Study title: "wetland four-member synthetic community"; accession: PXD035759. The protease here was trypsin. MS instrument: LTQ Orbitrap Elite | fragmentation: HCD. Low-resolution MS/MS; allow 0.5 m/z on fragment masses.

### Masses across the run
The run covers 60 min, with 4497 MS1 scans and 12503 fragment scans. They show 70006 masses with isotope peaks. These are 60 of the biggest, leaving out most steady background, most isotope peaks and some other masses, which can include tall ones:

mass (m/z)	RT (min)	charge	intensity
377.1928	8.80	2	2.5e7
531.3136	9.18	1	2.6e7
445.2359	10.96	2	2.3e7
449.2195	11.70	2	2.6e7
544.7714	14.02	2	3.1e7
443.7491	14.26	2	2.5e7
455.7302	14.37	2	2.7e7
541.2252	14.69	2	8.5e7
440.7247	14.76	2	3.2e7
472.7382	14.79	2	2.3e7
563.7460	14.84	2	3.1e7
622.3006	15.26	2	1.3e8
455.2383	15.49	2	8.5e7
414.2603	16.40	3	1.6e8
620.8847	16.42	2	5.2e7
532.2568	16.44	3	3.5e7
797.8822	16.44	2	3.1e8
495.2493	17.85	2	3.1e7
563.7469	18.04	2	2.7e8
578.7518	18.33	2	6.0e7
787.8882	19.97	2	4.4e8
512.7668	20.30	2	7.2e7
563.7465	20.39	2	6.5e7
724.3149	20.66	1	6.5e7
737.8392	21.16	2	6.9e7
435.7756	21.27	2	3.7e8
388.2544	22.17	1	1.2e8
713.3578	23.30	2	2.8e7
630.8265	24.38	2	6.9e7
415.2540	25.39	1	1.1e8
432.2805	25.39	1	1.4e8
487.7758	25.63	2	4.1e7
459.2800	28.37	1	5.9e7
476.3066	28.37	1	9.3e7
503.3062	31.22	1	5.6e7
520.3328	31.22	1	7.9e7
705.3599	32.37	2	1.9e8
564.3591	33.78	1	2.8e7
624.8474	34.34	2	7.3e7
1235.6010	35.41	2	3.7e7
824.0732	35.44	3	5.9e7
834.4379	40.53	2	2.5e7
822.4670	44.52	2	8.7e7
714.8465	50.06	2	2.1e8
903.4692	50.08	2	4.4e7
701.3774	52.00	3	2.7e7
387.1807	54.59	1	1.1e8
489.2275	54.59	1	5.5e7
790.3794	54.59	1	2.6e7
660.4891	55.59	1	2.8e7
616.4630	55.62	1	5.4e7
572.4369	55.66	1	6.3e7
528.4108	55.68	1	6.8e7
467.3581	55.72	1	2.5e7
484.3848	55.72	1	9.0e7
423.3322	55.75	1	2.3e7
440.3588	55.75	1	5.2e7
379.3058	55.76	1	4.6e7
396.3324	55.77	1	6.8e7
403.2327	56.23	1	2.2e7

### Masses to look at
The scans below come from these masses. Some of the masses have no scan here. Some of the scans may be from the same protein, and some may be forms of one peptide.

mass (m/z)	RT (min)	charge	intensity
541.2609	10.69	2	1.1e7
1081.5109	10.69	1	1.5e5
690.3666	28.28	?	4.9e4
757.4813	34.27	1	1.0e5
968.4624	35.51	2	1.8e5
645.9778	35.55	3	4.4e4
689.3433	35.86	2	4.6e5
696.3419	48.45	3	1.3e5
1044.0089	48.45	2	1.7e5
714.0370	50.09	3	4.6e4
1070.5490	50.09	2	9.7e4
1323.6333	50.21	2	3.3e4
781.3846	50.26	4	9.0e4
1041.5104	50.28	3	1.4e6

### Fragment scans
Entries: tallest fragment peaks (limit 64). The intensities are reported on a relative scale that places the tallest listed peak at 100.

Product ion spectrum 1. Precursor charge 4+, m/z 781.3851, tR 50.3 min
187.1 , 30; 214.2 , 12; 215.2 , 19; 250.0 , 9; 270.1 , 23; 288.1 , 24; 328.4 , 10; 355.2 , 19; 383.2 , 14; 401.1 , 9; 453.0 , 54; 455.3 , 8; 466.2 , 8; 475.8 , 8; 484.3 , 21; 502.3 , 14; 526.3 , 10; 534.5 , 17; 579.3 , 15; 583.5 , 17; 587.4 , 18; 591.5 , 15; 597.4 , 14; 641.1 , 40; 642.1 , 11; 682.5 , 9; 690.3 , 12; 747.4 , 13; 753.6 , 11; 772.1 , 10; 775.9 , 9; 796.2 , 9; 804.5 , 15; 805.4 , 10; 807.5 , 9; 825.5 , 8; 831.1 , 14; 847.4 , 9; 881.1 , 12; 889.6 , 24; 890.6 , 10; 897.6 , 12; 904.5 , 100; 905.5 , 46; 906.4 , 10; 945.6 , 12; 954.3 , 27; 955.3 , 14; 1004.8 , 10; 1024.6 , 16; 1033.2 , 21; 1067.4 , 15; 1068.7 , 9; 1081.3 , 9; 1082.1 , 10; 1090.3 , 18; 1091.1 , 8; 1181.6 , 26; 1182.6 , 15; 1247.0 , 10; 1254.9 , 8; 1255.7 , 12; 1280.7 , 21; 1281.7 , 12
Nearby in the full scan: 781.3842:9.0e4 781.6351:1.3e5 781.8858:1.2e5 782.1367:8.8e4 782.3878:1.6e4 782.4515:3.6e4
Match: ADTITITDLNGTEGLNNVVNYPGYGAHFR
Certainty: very strong, 99%
Marked peaks:
y8	904.5
y8^2	453.0
y8 13C	905.5
y11^2	641.1
b2	187.1
y17^2	954.3
y10	1181.6
b3	288.1
y16^2	889.6
b3-H2O	270.1
b5-H2O	484.3
y19^2	1033.2
y11	1280.7
y20^2	1090.3
y5 or a6	587.4
y9^2	534.5
y10 13C	1182.6
y9	1067.4
y10^2	591.5
y14^2	804.5
b6-H2O	597.4
b5	502.3
y13^2	747.4
y11 13C	1281.7
y18^2	1004.8
y7	807.5
y23^2	1254.9

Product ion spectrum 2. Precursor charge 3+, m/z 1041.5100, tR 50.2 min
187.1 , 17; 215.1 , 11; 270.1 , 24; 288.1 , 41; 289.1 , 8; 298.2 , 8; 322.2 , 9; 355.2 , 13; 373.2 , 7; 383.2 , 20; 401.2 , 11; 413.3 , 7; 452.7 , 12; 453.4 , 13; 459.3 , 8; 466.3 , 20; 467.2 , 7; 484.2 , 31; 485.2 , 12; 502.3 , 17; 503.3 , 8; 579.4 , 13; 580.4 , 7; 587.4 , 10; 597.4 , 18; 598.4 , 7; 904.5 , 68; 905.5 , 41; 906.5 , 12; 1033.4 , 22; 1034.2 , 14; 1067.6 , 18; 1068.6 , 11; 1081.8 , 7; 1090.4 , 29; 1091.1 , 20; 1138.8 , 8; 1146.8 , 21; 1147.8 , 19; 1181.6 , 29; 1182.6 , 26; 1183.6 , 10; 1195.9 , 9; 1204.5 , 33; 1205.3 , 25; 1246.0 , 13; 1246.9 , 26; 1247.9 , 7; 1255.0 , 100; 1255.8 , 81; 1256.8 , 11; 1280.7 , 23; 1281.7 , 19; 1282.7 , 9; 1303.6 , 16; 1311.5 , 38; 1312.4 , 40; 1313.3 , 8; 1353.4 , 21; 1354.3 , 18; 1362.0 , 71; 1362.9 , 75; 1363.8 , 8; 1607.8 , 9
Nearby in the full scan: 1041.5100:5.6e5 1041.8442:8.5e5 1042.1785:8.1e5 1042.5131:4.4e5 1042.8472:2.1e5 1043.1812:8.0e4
Same neutral mass as scan 1, in a different charge state and at about the same time. Recurring here: scan 1's y8, y8^2, y9, y10, y11, y19^2, y20^2 and y23^2.
Match: ADTITITDLNGTEGLNNVVNYPGYGAHFR
Certainty: very strong, 99%
Marked peaks:
y23^2	1255.0
y25^2	1362.0
y8	904.5
y8 13C	905.5
b3	288.1
y24^2	1311.5
y22^2	1204.5
b5-H2O	484.2
y20^2	1090.4
y10	1181.6
y10 13C	1182.6
b3-H2O	270.1
y11	1280.7
y19^2	1033.4
y21^2	1146.8
b4-H2O	383.2
y11 13C	1281.7
b6-H2O	597.4
y9	1067.6
b5	502.3
b2	187.1
y8^2	452.7
b5-H2O 13C	485.2
b4	401.2
y9 13C	1068.6
y5	587.4
y14	1607.8
y2	322.2
y3	459.3
a4	373.2
b6-H2O 13C	598.4

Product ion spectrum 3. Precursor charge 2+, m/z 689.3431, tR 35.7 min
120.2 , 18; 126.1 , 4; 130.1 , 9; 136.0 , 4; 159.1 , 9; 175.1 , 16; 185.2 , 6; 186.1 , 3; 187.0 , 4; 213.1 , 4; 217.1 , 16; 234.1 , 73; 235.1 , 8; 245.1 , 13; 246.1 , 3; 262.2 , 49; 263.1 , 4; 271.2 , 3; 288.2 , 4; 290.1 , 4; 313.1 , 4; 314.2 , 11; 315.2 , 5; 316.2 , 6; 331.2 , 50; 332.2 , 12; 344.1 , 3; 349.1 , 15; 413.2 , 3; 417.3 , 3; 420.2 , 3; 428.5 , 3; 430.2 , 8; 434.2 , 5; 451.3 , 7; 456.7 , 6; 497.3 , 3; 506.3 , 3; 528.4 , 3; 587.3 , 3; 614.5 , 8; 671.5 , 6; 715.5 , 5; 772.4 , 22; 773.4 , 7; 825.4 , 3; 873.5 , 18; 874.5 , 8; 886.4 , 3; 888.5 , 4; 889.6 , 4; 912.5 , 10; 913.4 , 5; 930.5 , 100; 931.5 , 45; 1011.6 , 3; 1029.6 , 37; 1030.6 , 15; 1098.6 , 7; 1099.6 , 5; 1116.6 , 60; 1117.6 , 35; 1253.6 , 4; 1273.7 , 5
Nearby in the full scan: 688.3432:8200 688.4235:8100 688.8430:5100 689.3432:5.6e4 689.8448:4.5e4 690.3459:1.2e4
Match: NFSVGTGTYYIR
Certainty: very strong, 99%
Marked peaks:
y8	930.5
a2	234.1
y10	1116.6
b3-H2O	331.2
b2	262.2
y8 13C	931.5
y9	1029.6
y10 13C	1117.6
y6	772.4
F immonium	120.2
y7	873.5
y1	175.1
b3	349.1
y9 13C	1030.6
b2-NH3	245.1
y8-H2O	912.5
y4	614.5
y7 13C	874.5
b4-H2O	430.2
y10-H2O	1098.6
y3	451.3
y6 13C	773.4
y5	715.5
y3-NH3	434.2
Y immonium	136.0
y2	288.2
y2-NH3	271.2
y9-H2O	1011.6
a4	420.2

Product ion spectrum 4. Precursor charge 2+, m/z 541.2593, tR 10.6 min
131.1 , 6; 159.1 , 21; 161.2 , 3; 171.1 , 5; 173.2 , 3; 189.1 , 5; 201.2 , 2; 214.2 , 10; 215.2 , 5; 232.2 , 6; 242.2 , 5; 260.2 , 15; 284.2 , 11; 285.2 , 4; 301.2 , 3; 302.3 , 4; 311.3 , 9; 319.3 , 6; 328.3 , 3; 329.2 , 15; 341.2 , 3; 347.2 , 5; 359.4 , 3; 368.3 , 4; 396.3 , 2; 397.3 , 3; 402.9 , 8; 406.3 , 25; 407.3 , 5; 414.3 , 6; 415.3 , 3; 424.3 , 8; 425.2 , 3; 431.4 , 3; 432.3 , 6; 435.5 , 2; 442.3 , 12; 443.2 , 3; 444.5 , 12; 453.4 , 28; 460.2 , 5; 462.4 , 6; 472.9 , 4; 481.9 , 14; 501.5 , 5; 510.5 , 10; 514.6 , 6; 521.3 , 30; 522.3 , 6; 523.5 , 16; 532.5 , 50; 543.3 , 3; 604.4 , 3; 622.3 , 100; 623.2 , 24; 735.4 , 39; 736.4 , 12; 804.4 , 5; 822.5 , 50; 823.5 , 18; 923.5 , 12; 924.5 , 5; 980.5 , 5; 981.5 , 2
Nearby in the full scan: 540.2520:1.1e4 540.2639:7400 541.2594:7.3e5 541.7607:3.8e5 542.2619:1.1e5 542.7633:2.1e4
Match: TGTSLTDSSGR
Certainty: very strong, 99%
Marked peaks:
y6	622.3
y8	822.5
p-H2O^2	532.5
y7	735.4
y5	521.3
y9-H2O^2	453.4
y4	406.3
y6 13C	623.2
b2	159.1
y8 13C	823.5
b4-H2O	329.2
b3	260.2
y10-H2O^2	481.9
y7 13C	736.4
b5-H2O	442.3
y9	923.5
y2-H2O	214.2
a2	131.1
y5 13C	522.3
y9^2	462.4
a5	432.3
y10	980.5
b5	460.2
y9 13C	924.5
b3-H2O	242.2
y8-H2O	804.4
b4	347.2
y4 13C	407.3
y3-NH3	302.3
y7^2	368.3
y3-H2O	301.2
y6-H2O	604.4
b5-H2O 13C	443.2
b6-H2O	543.3
y10 13C	981.5

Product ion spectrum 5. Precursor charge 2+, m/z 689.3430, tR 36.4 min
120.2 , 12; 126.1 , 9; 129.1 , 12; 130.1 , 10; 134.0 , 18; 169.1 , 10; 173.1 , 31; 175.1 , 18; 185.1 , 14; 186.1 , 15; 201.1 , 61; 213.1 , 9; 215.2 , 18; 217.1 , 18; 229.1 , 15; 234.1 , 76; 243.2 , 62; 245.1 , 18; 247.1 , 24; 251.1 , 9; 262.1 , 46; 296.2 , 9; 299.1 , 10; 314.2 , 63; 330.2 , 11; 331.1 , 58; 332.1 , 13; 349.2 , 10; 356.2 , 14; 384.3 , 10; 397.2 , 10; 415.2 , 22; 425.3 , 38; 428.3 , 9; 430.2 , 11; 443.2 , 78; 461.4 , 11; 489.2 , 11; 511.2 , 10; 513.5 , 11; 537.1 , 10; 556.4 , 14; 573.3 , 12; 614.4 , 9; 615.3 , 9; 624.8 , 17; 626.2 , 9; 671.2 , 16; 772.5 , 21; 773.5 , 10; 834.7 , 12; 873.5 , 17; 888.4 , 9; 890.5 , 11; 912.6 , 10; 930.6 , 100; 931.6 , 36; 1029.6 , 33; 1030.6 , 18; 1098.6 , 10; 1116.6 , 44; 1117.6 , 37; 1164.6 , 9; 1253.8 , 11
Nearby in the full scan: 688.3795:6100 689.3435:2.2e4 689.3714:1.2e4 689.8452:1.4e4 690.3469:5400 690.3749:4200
Same precursor as scan 3. Shared peaks include scan 3's b3, y1, y4, y6, y7, y8, y9 and y10.
Match: NFSVGTGTYYIR
Certainty: very strong, 98%
Marked peaks:
y8	930.6
a2	234.1
b3-H2O	331.1
b2	262.1
y10	1116.6
y10 13C	1117.6
y8 13C	931.6
y9	1029.6
y6	772.5
y1	175.1
y9 13C	1030.6
b2-NH3	245.1
y7	873.5
F immonium	120.2
b4-H2O	430.2
y6 13C	773.5
y10-H2O	1098.6
b3	349.2
y4	614.4

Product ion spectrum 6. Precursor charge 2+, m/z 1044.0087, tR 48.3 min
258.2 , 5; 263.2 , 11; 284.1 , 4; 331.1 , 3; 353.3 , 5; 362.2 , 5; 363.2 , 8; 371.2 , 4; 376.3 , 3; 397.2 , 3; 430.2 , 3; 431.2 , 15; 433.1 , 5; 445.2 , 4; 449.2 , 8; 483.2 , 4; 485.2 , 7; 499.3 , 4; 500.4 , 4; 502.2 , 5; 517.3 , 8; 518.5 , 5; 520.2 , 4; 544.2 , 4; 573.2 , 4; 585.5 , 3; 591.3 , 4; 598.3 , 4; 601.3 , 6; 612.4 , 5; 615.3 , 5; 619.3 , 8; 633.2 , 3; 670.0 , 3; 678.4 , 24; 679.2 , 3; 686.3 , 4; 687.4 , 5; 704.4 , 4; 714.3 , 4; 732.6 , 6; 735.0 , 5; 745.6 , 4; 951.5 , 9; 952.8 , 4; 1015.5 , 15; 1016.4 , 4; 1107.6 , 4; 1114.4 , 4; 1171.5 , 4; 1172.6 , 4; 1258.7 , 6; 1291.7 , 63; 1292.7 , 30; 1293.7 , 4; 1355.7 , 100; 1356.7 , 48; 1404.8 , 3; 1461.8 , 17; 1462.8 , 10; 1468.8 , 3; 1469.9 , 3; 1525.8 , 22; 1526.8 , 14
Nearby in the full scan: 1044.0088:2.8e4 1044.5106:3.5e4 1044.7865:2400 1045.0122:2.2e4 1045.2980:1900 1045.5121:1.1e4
Match: FDVSIGLPSGVGGEM(ox)YVSTR
Certainty: very strong, 99%
Marked peaks:
y13	1355.7
y13 13C	1356.7
y13^2	678.4
y15	1525.8
y9	1015.5
b4-H2O	431.2
y15 13C	1526.8
b2	263.2
b15	1462.8
b4	449.2
b6	619.3
y3	363.2
b6-H2O	601.3
b7	732.6
y12	1258.7
y14^2	735.0
b3	362.2
y2-H2O	258.2
y11	1171.5
y9 13C	1016.4
a7	704.4
y11 13C	1172.6
a6	591.3
y14	1468.8
y14 13C	1469.9

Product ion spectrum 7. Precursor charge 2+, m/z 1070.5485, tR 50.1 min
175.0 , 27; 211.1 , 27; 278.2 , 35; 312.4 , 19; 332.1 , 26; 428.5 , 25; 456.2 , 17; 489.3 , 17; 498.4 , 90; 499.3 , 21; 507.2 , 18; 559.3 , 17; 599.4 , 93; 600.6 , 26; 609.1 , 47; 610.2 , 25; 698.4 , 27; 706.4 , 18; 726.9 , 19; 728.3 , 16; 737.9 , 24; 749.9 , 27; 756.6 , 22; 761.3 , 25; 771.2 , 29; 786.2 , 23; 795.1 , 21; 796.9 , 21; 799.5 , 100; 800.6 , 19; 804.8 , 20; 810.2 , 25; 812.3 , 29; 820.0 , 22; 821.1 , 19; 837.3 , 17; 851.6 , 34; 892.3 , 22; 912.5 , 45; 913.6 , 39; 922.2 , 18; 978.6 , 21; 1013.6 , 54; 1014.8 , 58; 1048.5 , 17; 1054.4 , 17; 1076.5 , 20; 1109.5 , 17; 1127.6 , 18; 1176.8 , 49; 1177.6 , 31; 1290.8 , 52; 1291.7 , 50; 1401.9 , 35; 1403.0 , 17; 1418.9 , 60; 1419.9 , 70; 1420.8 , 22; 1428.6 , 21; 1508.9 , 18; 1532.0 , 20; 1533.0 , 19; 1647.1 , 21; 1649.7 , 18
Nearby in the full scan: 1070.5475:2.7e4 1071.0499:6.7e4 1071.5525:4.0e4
Match: YNDTDIQNYTLTVTPILR
Certainty: very strong, 99%
Marked peaks:
y7	799.5
y5	599.4
y4	498.4
y12	1418.9
y9	1013.6
y11	1290.8
y11 13C	1291.7
y10	1176.8
b5	609.1
y8	912.5
b2	278.2
y10 13C	1177.6
y1	175.0
y6	698.4
b5 13C	610.2
y4 13C	499.3
y14	1647.1
y13	1532.0
y7 13C	800.6
y13 13C	1533.0
b9	1127.6
b9-H2O	1109.5

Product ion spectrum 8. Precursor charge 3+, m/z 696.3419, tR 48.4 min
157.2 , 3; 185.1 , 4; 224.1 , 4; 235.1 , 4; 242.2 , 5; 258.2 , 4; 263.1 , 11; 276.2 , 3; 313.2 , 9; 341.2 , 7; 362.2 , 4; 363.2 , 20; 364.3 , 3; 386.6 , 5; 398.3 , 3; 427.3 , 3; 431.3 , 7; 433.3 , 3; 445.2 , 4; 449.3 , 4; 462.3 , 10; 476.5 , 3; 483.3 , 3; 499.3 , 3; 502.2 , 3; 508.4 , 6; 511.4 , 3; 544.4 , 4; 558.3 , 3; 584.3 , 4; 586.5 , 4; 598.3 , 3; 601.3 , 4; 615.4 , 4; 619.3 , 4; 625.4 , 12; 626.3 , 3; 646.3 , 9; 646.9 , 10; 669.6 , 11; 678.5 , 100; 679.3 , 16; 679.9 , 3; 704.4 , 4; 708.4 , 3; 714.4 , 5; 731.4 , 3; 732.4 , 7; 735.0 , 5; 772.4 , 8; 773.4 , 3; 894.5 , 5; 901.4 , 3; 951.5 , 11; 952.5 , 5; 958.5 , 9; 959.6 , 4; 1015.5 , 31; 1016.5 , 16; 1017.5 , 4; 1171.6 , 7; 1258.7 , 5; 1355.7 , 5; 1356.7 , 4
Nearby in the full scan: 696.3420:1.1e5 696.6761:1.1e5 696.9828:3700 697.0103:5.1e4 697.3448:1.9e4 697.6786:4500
Same neutral mass as scan 6, in a different charge state and at about the same time. Recurring here: that scan's b7, y3, y9, y11, y12, y13, y13^2 and y14^2.
Match: FDVSIGLPSGVGGEM(ox)YVSTR
Certainty: very strong, 99%
Marked peaks:
y13^2	678.5
y9	1015.5
y3	363.2
y9 13C	1016.5
y5	625.4
b2	263.1
y13-H2O^2	669.6
y4	462.3
y5^2	313.2
y8	958.5
y6	772.4
b7	732.4
b4-H2O	431.3
y11	1171.6
y9^2	508.4
y13	1355.7
b7-H2O	714.4
y12	1258.7
y14^2	735.0
y13 13C	1356.7
b6-H2O	601.3
b3	362.2
b6	619.3
b4	449.3
y8 13C	959.6
b5-H2O	544.4
a2	235.1
y11^2	586.5
y2-H2O	258.2
a7	704.4
y5 13C	626.3
y7	901.4
y2	276.2
y1-H2O	157.2
y6 13C	773.4
y3 13C	364.3

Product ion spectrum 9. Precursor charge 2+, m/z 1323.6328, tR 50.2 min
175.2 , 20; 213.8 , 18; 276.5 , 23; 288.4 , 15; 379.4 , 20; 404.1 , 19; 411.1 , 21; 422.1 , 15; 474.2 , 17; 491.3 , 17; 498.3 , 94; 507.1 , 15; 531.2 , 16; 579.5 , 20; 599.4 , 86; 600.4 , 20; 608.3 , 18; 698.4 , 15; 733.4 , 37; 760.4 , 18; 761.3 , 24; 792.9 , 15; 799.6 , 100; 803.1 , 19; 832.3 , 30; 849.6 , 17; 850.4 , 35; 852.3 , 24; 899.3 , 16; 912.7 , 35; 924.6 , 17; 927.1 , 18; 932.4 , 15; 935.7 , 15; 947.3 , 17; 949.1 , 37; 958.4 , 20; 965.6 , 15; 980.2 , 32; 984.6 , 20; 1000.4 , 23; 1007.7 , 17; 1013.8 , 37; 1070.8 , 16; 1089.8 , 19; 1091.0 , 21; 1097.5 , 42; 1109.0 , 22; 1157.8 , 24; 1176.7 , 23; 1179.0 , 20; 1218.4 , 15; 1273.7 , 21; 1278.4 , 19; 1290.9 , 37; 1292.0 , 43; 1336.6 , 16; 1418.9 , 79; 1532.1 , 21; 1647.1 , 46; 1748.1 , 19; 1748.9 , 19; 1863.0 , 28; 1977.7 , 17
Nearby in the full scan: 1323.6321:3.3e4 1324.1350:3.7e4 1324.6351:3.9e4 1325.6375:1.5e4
Against scan 7, the neutral mass is about 506.17 Da heavier. Shared peaks include that scan's y7, y8, y9, y10, y11, y12, y13 and y14.
Match: TM(ox)EEYNDTDIQNYTLTVTPILR
Certainty: very strong, 99%
Marked peaks:
y7	799.6
y4	498.3
y5	599.4
y12	1418.9
y14	1647.1
b9-H2O	1097.5
y9	1013.8
y11	1290.9
y8	912.7
y17-H2O^2	980.2
y16	1863.0
y10	1176.7
b8	1000.4
y13	1532.1
y1	175.2
y5 13C	600.4
y15	1748.1
b7	899.3
y18^2	1070.8
b4	507.1
y6	698.4
y2	288.4

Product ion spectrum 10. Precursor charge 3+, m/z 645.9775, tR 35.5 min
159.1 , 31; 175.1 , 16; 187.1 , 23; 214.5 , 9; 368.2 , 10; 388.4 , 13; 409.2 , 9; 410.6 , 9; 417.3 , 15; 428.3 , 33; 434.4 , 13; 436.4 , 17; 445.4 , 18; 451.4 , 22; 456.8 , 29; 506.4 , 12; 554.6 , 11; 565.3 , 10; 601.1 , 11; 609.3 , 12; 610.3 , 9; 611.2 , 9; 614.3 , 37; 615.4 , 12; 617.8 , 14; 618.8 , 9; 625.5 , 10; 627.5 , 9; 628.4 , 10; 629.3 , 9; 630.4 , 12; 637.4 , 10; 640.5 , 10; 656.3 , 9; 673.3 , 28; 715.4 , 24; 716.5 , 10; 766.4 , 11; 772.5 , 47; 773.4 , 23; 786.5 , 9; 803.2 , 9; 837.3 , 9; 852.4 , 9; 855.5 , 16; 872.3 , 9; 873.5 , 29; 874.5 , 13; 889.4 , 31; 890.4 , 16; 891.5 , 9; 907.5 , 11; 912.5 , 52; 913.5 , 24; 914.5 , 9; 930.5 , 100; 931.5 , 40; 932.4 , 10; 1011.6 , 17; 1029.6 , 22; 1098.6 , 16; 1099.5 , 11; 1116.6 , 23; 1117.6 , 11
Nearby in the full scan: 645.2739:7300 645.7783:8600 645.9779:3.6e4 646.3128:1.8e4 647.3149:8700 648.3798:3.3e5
Relative to scan 3, the neutral mass is about 558.24 Da heavier. Shared peaks include scan 3's y3, y4, y5, y6, y7, y8, y9 and y10. Moved by the same mass: that scan's b3 to 907.5 (b9 here).
Match: VSSNGNNFSVGTGTYYIR
Certainty: very strong, 99%
Marked peaks:
y8	930.5
y8-H2O	912.5
y6	772.5
y8 13C	931.5
y4	614.3
b5-NH3	428.3
b9-H2O	889.4
a2	159.1
y7	873.5
b7	673.3
y5	715.4
b2	187.1
y10	1116.6
y6 13C	773.4
y9	1029.6
y3	451.4
b9-H2O^2 or b5	445.4
y1	175.1
b9-H2O 13C	890.4
y7-H2O	855.5
a5	417.3
y7 13C	874.5
y4 13C	615.4
y10 13C	1117.6
b9	907.5
y5 13C	716.5
b7-NH3	656.3

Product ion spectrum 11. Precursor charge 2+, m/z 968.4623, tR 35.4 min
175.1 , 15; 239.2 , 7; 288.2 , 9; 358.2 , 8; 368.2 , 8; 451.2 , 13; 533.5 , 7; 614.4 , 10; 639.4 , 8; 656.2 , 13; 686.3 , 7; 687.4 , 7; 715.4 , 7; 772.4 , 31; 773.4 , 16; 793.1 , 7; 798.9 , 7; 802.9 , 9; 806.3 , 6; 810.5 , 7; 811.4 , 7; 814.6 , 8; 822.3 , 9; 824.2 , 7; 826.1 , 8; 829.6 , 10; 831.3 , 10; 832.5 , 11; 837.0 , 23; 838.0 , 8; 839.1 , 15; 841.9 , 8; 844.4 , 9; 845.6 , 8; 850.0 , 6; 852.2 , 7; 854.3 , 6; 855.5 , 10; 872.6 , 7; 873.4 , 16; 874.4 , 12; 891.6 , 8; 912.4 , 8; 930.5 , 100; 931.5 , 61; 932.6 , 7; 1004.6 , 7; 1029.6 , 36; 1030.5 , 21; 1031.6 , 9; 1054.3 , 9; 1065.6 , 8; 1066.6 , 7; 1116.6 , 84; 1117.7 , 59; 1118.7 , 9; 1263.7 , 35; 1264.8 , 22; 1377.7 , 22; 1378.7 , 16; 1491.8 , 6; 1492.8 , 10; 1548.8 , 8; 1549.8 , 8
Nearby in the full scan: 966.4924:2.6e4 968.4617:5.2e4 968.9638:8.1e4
Same neutral mass as scan 10, at another charge and at about the same time. Shared peaks include scan 10's y3, y4, y5, y6, y7, y8, y9 and y10.
Match: VSSNGNNFSVGTGTYYIR
Certainty: very strong, 99%
Marked peaks:
y8	930.5
y10	1116.6
y8 13C	931.5
y10 13C	1117.7
y9	1029.6
y11	1263.7
y6	772.4
y12	1377.7
y11 13C	1264.8
y9 13C	1030.5
y12 13C	1378.7
y6 13C	773.4
y7	873.4
y1	175.1
b7-NH3	656.2
y3	451.2
y4	614.4
y7-H2O	855.5
y2	288.2
y14	1548.8
y14 13C	1549.8
y8-H2O	912.4
y5	715.4
y13	1491.8

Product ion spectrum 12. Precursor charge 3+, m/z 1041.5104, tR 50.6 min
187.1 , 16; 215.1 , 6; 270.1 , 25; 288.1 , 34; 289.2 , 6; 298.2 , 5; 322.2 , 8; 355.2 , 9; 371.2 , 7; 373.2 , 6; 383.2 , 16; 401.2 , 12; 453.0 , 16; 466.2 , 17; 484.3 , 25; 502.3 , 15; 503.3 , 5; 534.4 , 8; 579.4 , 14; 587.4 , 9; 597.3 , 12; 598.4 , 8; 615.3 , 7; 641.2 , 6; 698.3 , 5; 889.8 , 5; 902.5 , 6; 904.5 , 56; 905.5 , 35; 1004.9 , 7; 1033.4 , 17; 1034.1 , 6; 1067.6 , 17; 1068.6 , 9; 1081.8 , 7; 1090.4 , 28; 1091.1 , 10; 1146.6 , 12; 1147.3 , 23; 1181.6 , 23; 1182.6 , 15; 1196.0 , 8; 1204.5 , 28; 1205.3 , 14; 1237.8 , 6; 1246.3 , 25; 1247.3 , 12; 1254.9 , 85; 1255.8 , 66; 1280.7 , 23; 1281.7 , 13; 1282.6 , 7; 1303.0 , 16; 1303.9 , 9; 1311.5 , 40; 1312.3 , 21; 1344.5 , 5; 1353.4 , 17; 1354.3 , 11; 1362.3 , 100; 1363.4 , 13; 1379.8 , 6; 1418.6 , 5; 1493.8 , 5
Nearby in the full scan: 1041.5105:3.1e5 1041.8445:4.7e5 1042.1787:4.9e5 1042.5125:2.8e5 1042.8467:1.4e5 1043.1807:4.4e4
Same precursor as scan 2 and at about the same time. Shared peaks include scan 2's y10, y11, y19^2, y20^2, y21^2, y22^2, y23^2 and y24^2.
Match: ADTITITDLNGTEGLNNVVNYPGYGAHFR
Certainty: very strong, 99%
Marked peaks:
y23^2	1254.9
y8	904.5
y24^2	1311.5
y8 13C	905.5
b3	288.1
y20^2	1090.4
y22^2	1204.5
b5-H2O	484.3
b3-H2O	270.1
y11	1280.7
y10	1181.6
y19^2	1033.4
y9	1067.6
y8^2	453.0
b4-H2O	383.2
b2	187.1
b5	502.3
y10 13C	1182.6
y11 13C	1281.7
y21^2	1146.6
b4	401.2
b6-H2O	597.3
y9 13C	1068.6
y5	587.4
y9^2	534.4
y2	322.2
b6	615.3
y18^2	1004.9
y11^2	641.2
a4	373.2
y12	1379.8
b7-H2O	698.3
y26^2	1418.6
b5 13C	503.3
y13	1493.8
y16^2	889.8

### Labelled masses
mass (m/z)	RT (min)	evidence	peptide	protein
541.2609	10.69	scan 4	TGTSLTDSSGR	Peptidase domain protein (B8I6R9)
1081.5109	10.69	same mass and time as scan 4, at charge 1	TGTSLTDSSGR	Peptidase domain protein (B8I6R9)
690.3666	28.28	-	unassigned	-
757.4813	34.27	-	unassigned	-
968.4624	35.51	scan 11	VSSNGNNFSVGTGTYYIR	Peptidase domain protein (B8I6R9)
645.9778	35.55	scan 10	VSSNGNNFSVGTGTYYIR	Peptidase domain protein (B8I6R9)
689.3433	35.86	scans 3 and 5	NFSVGTGTYYIR	Peptidase domain protein (B8I6R9)
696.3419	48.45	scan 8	FDVSIGLPSGVGGEM(ox)YVSTR	Peptidase domain protein (B8I6R9)
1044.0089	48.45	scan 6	FDVSIGLPSGVGGEM(ox)YVSTR	Peptidase domain protein (B8I6R9)
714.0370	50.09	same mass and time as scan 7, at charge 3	YNDTDIQNYTLTVTPILR	Peptidase domain protein (B8I6R9)
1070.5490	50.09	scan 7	YNDTDIQNYTLTVTPILR	Peptidase domain protein (B8I6R9)
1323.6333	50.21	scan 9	TM(ox)EEYNDTDIQNYTLTVTPILR	Peptidase domain protein (B8I6R9)
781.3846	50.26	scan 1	ADTITITDLNGTEGLNNVVNYPGYGAHFR	Peptidase domain protein (B8I6R9)
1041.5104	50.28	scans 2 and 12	ADTITITDLNGTEGLNNVVNYPGYGAHFR	Peptidase domain protein (B8I6R9)

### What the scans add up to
- Scans 1, 2, 3, 4, 5, 6, 7, 8, 9, 10, 11 and 12: 7 peptides of Peptidase domain protein (Ccel_2583, B8I6R9). These scans cover residues 299-316, 322-372 and 423-453 of its 489 residues.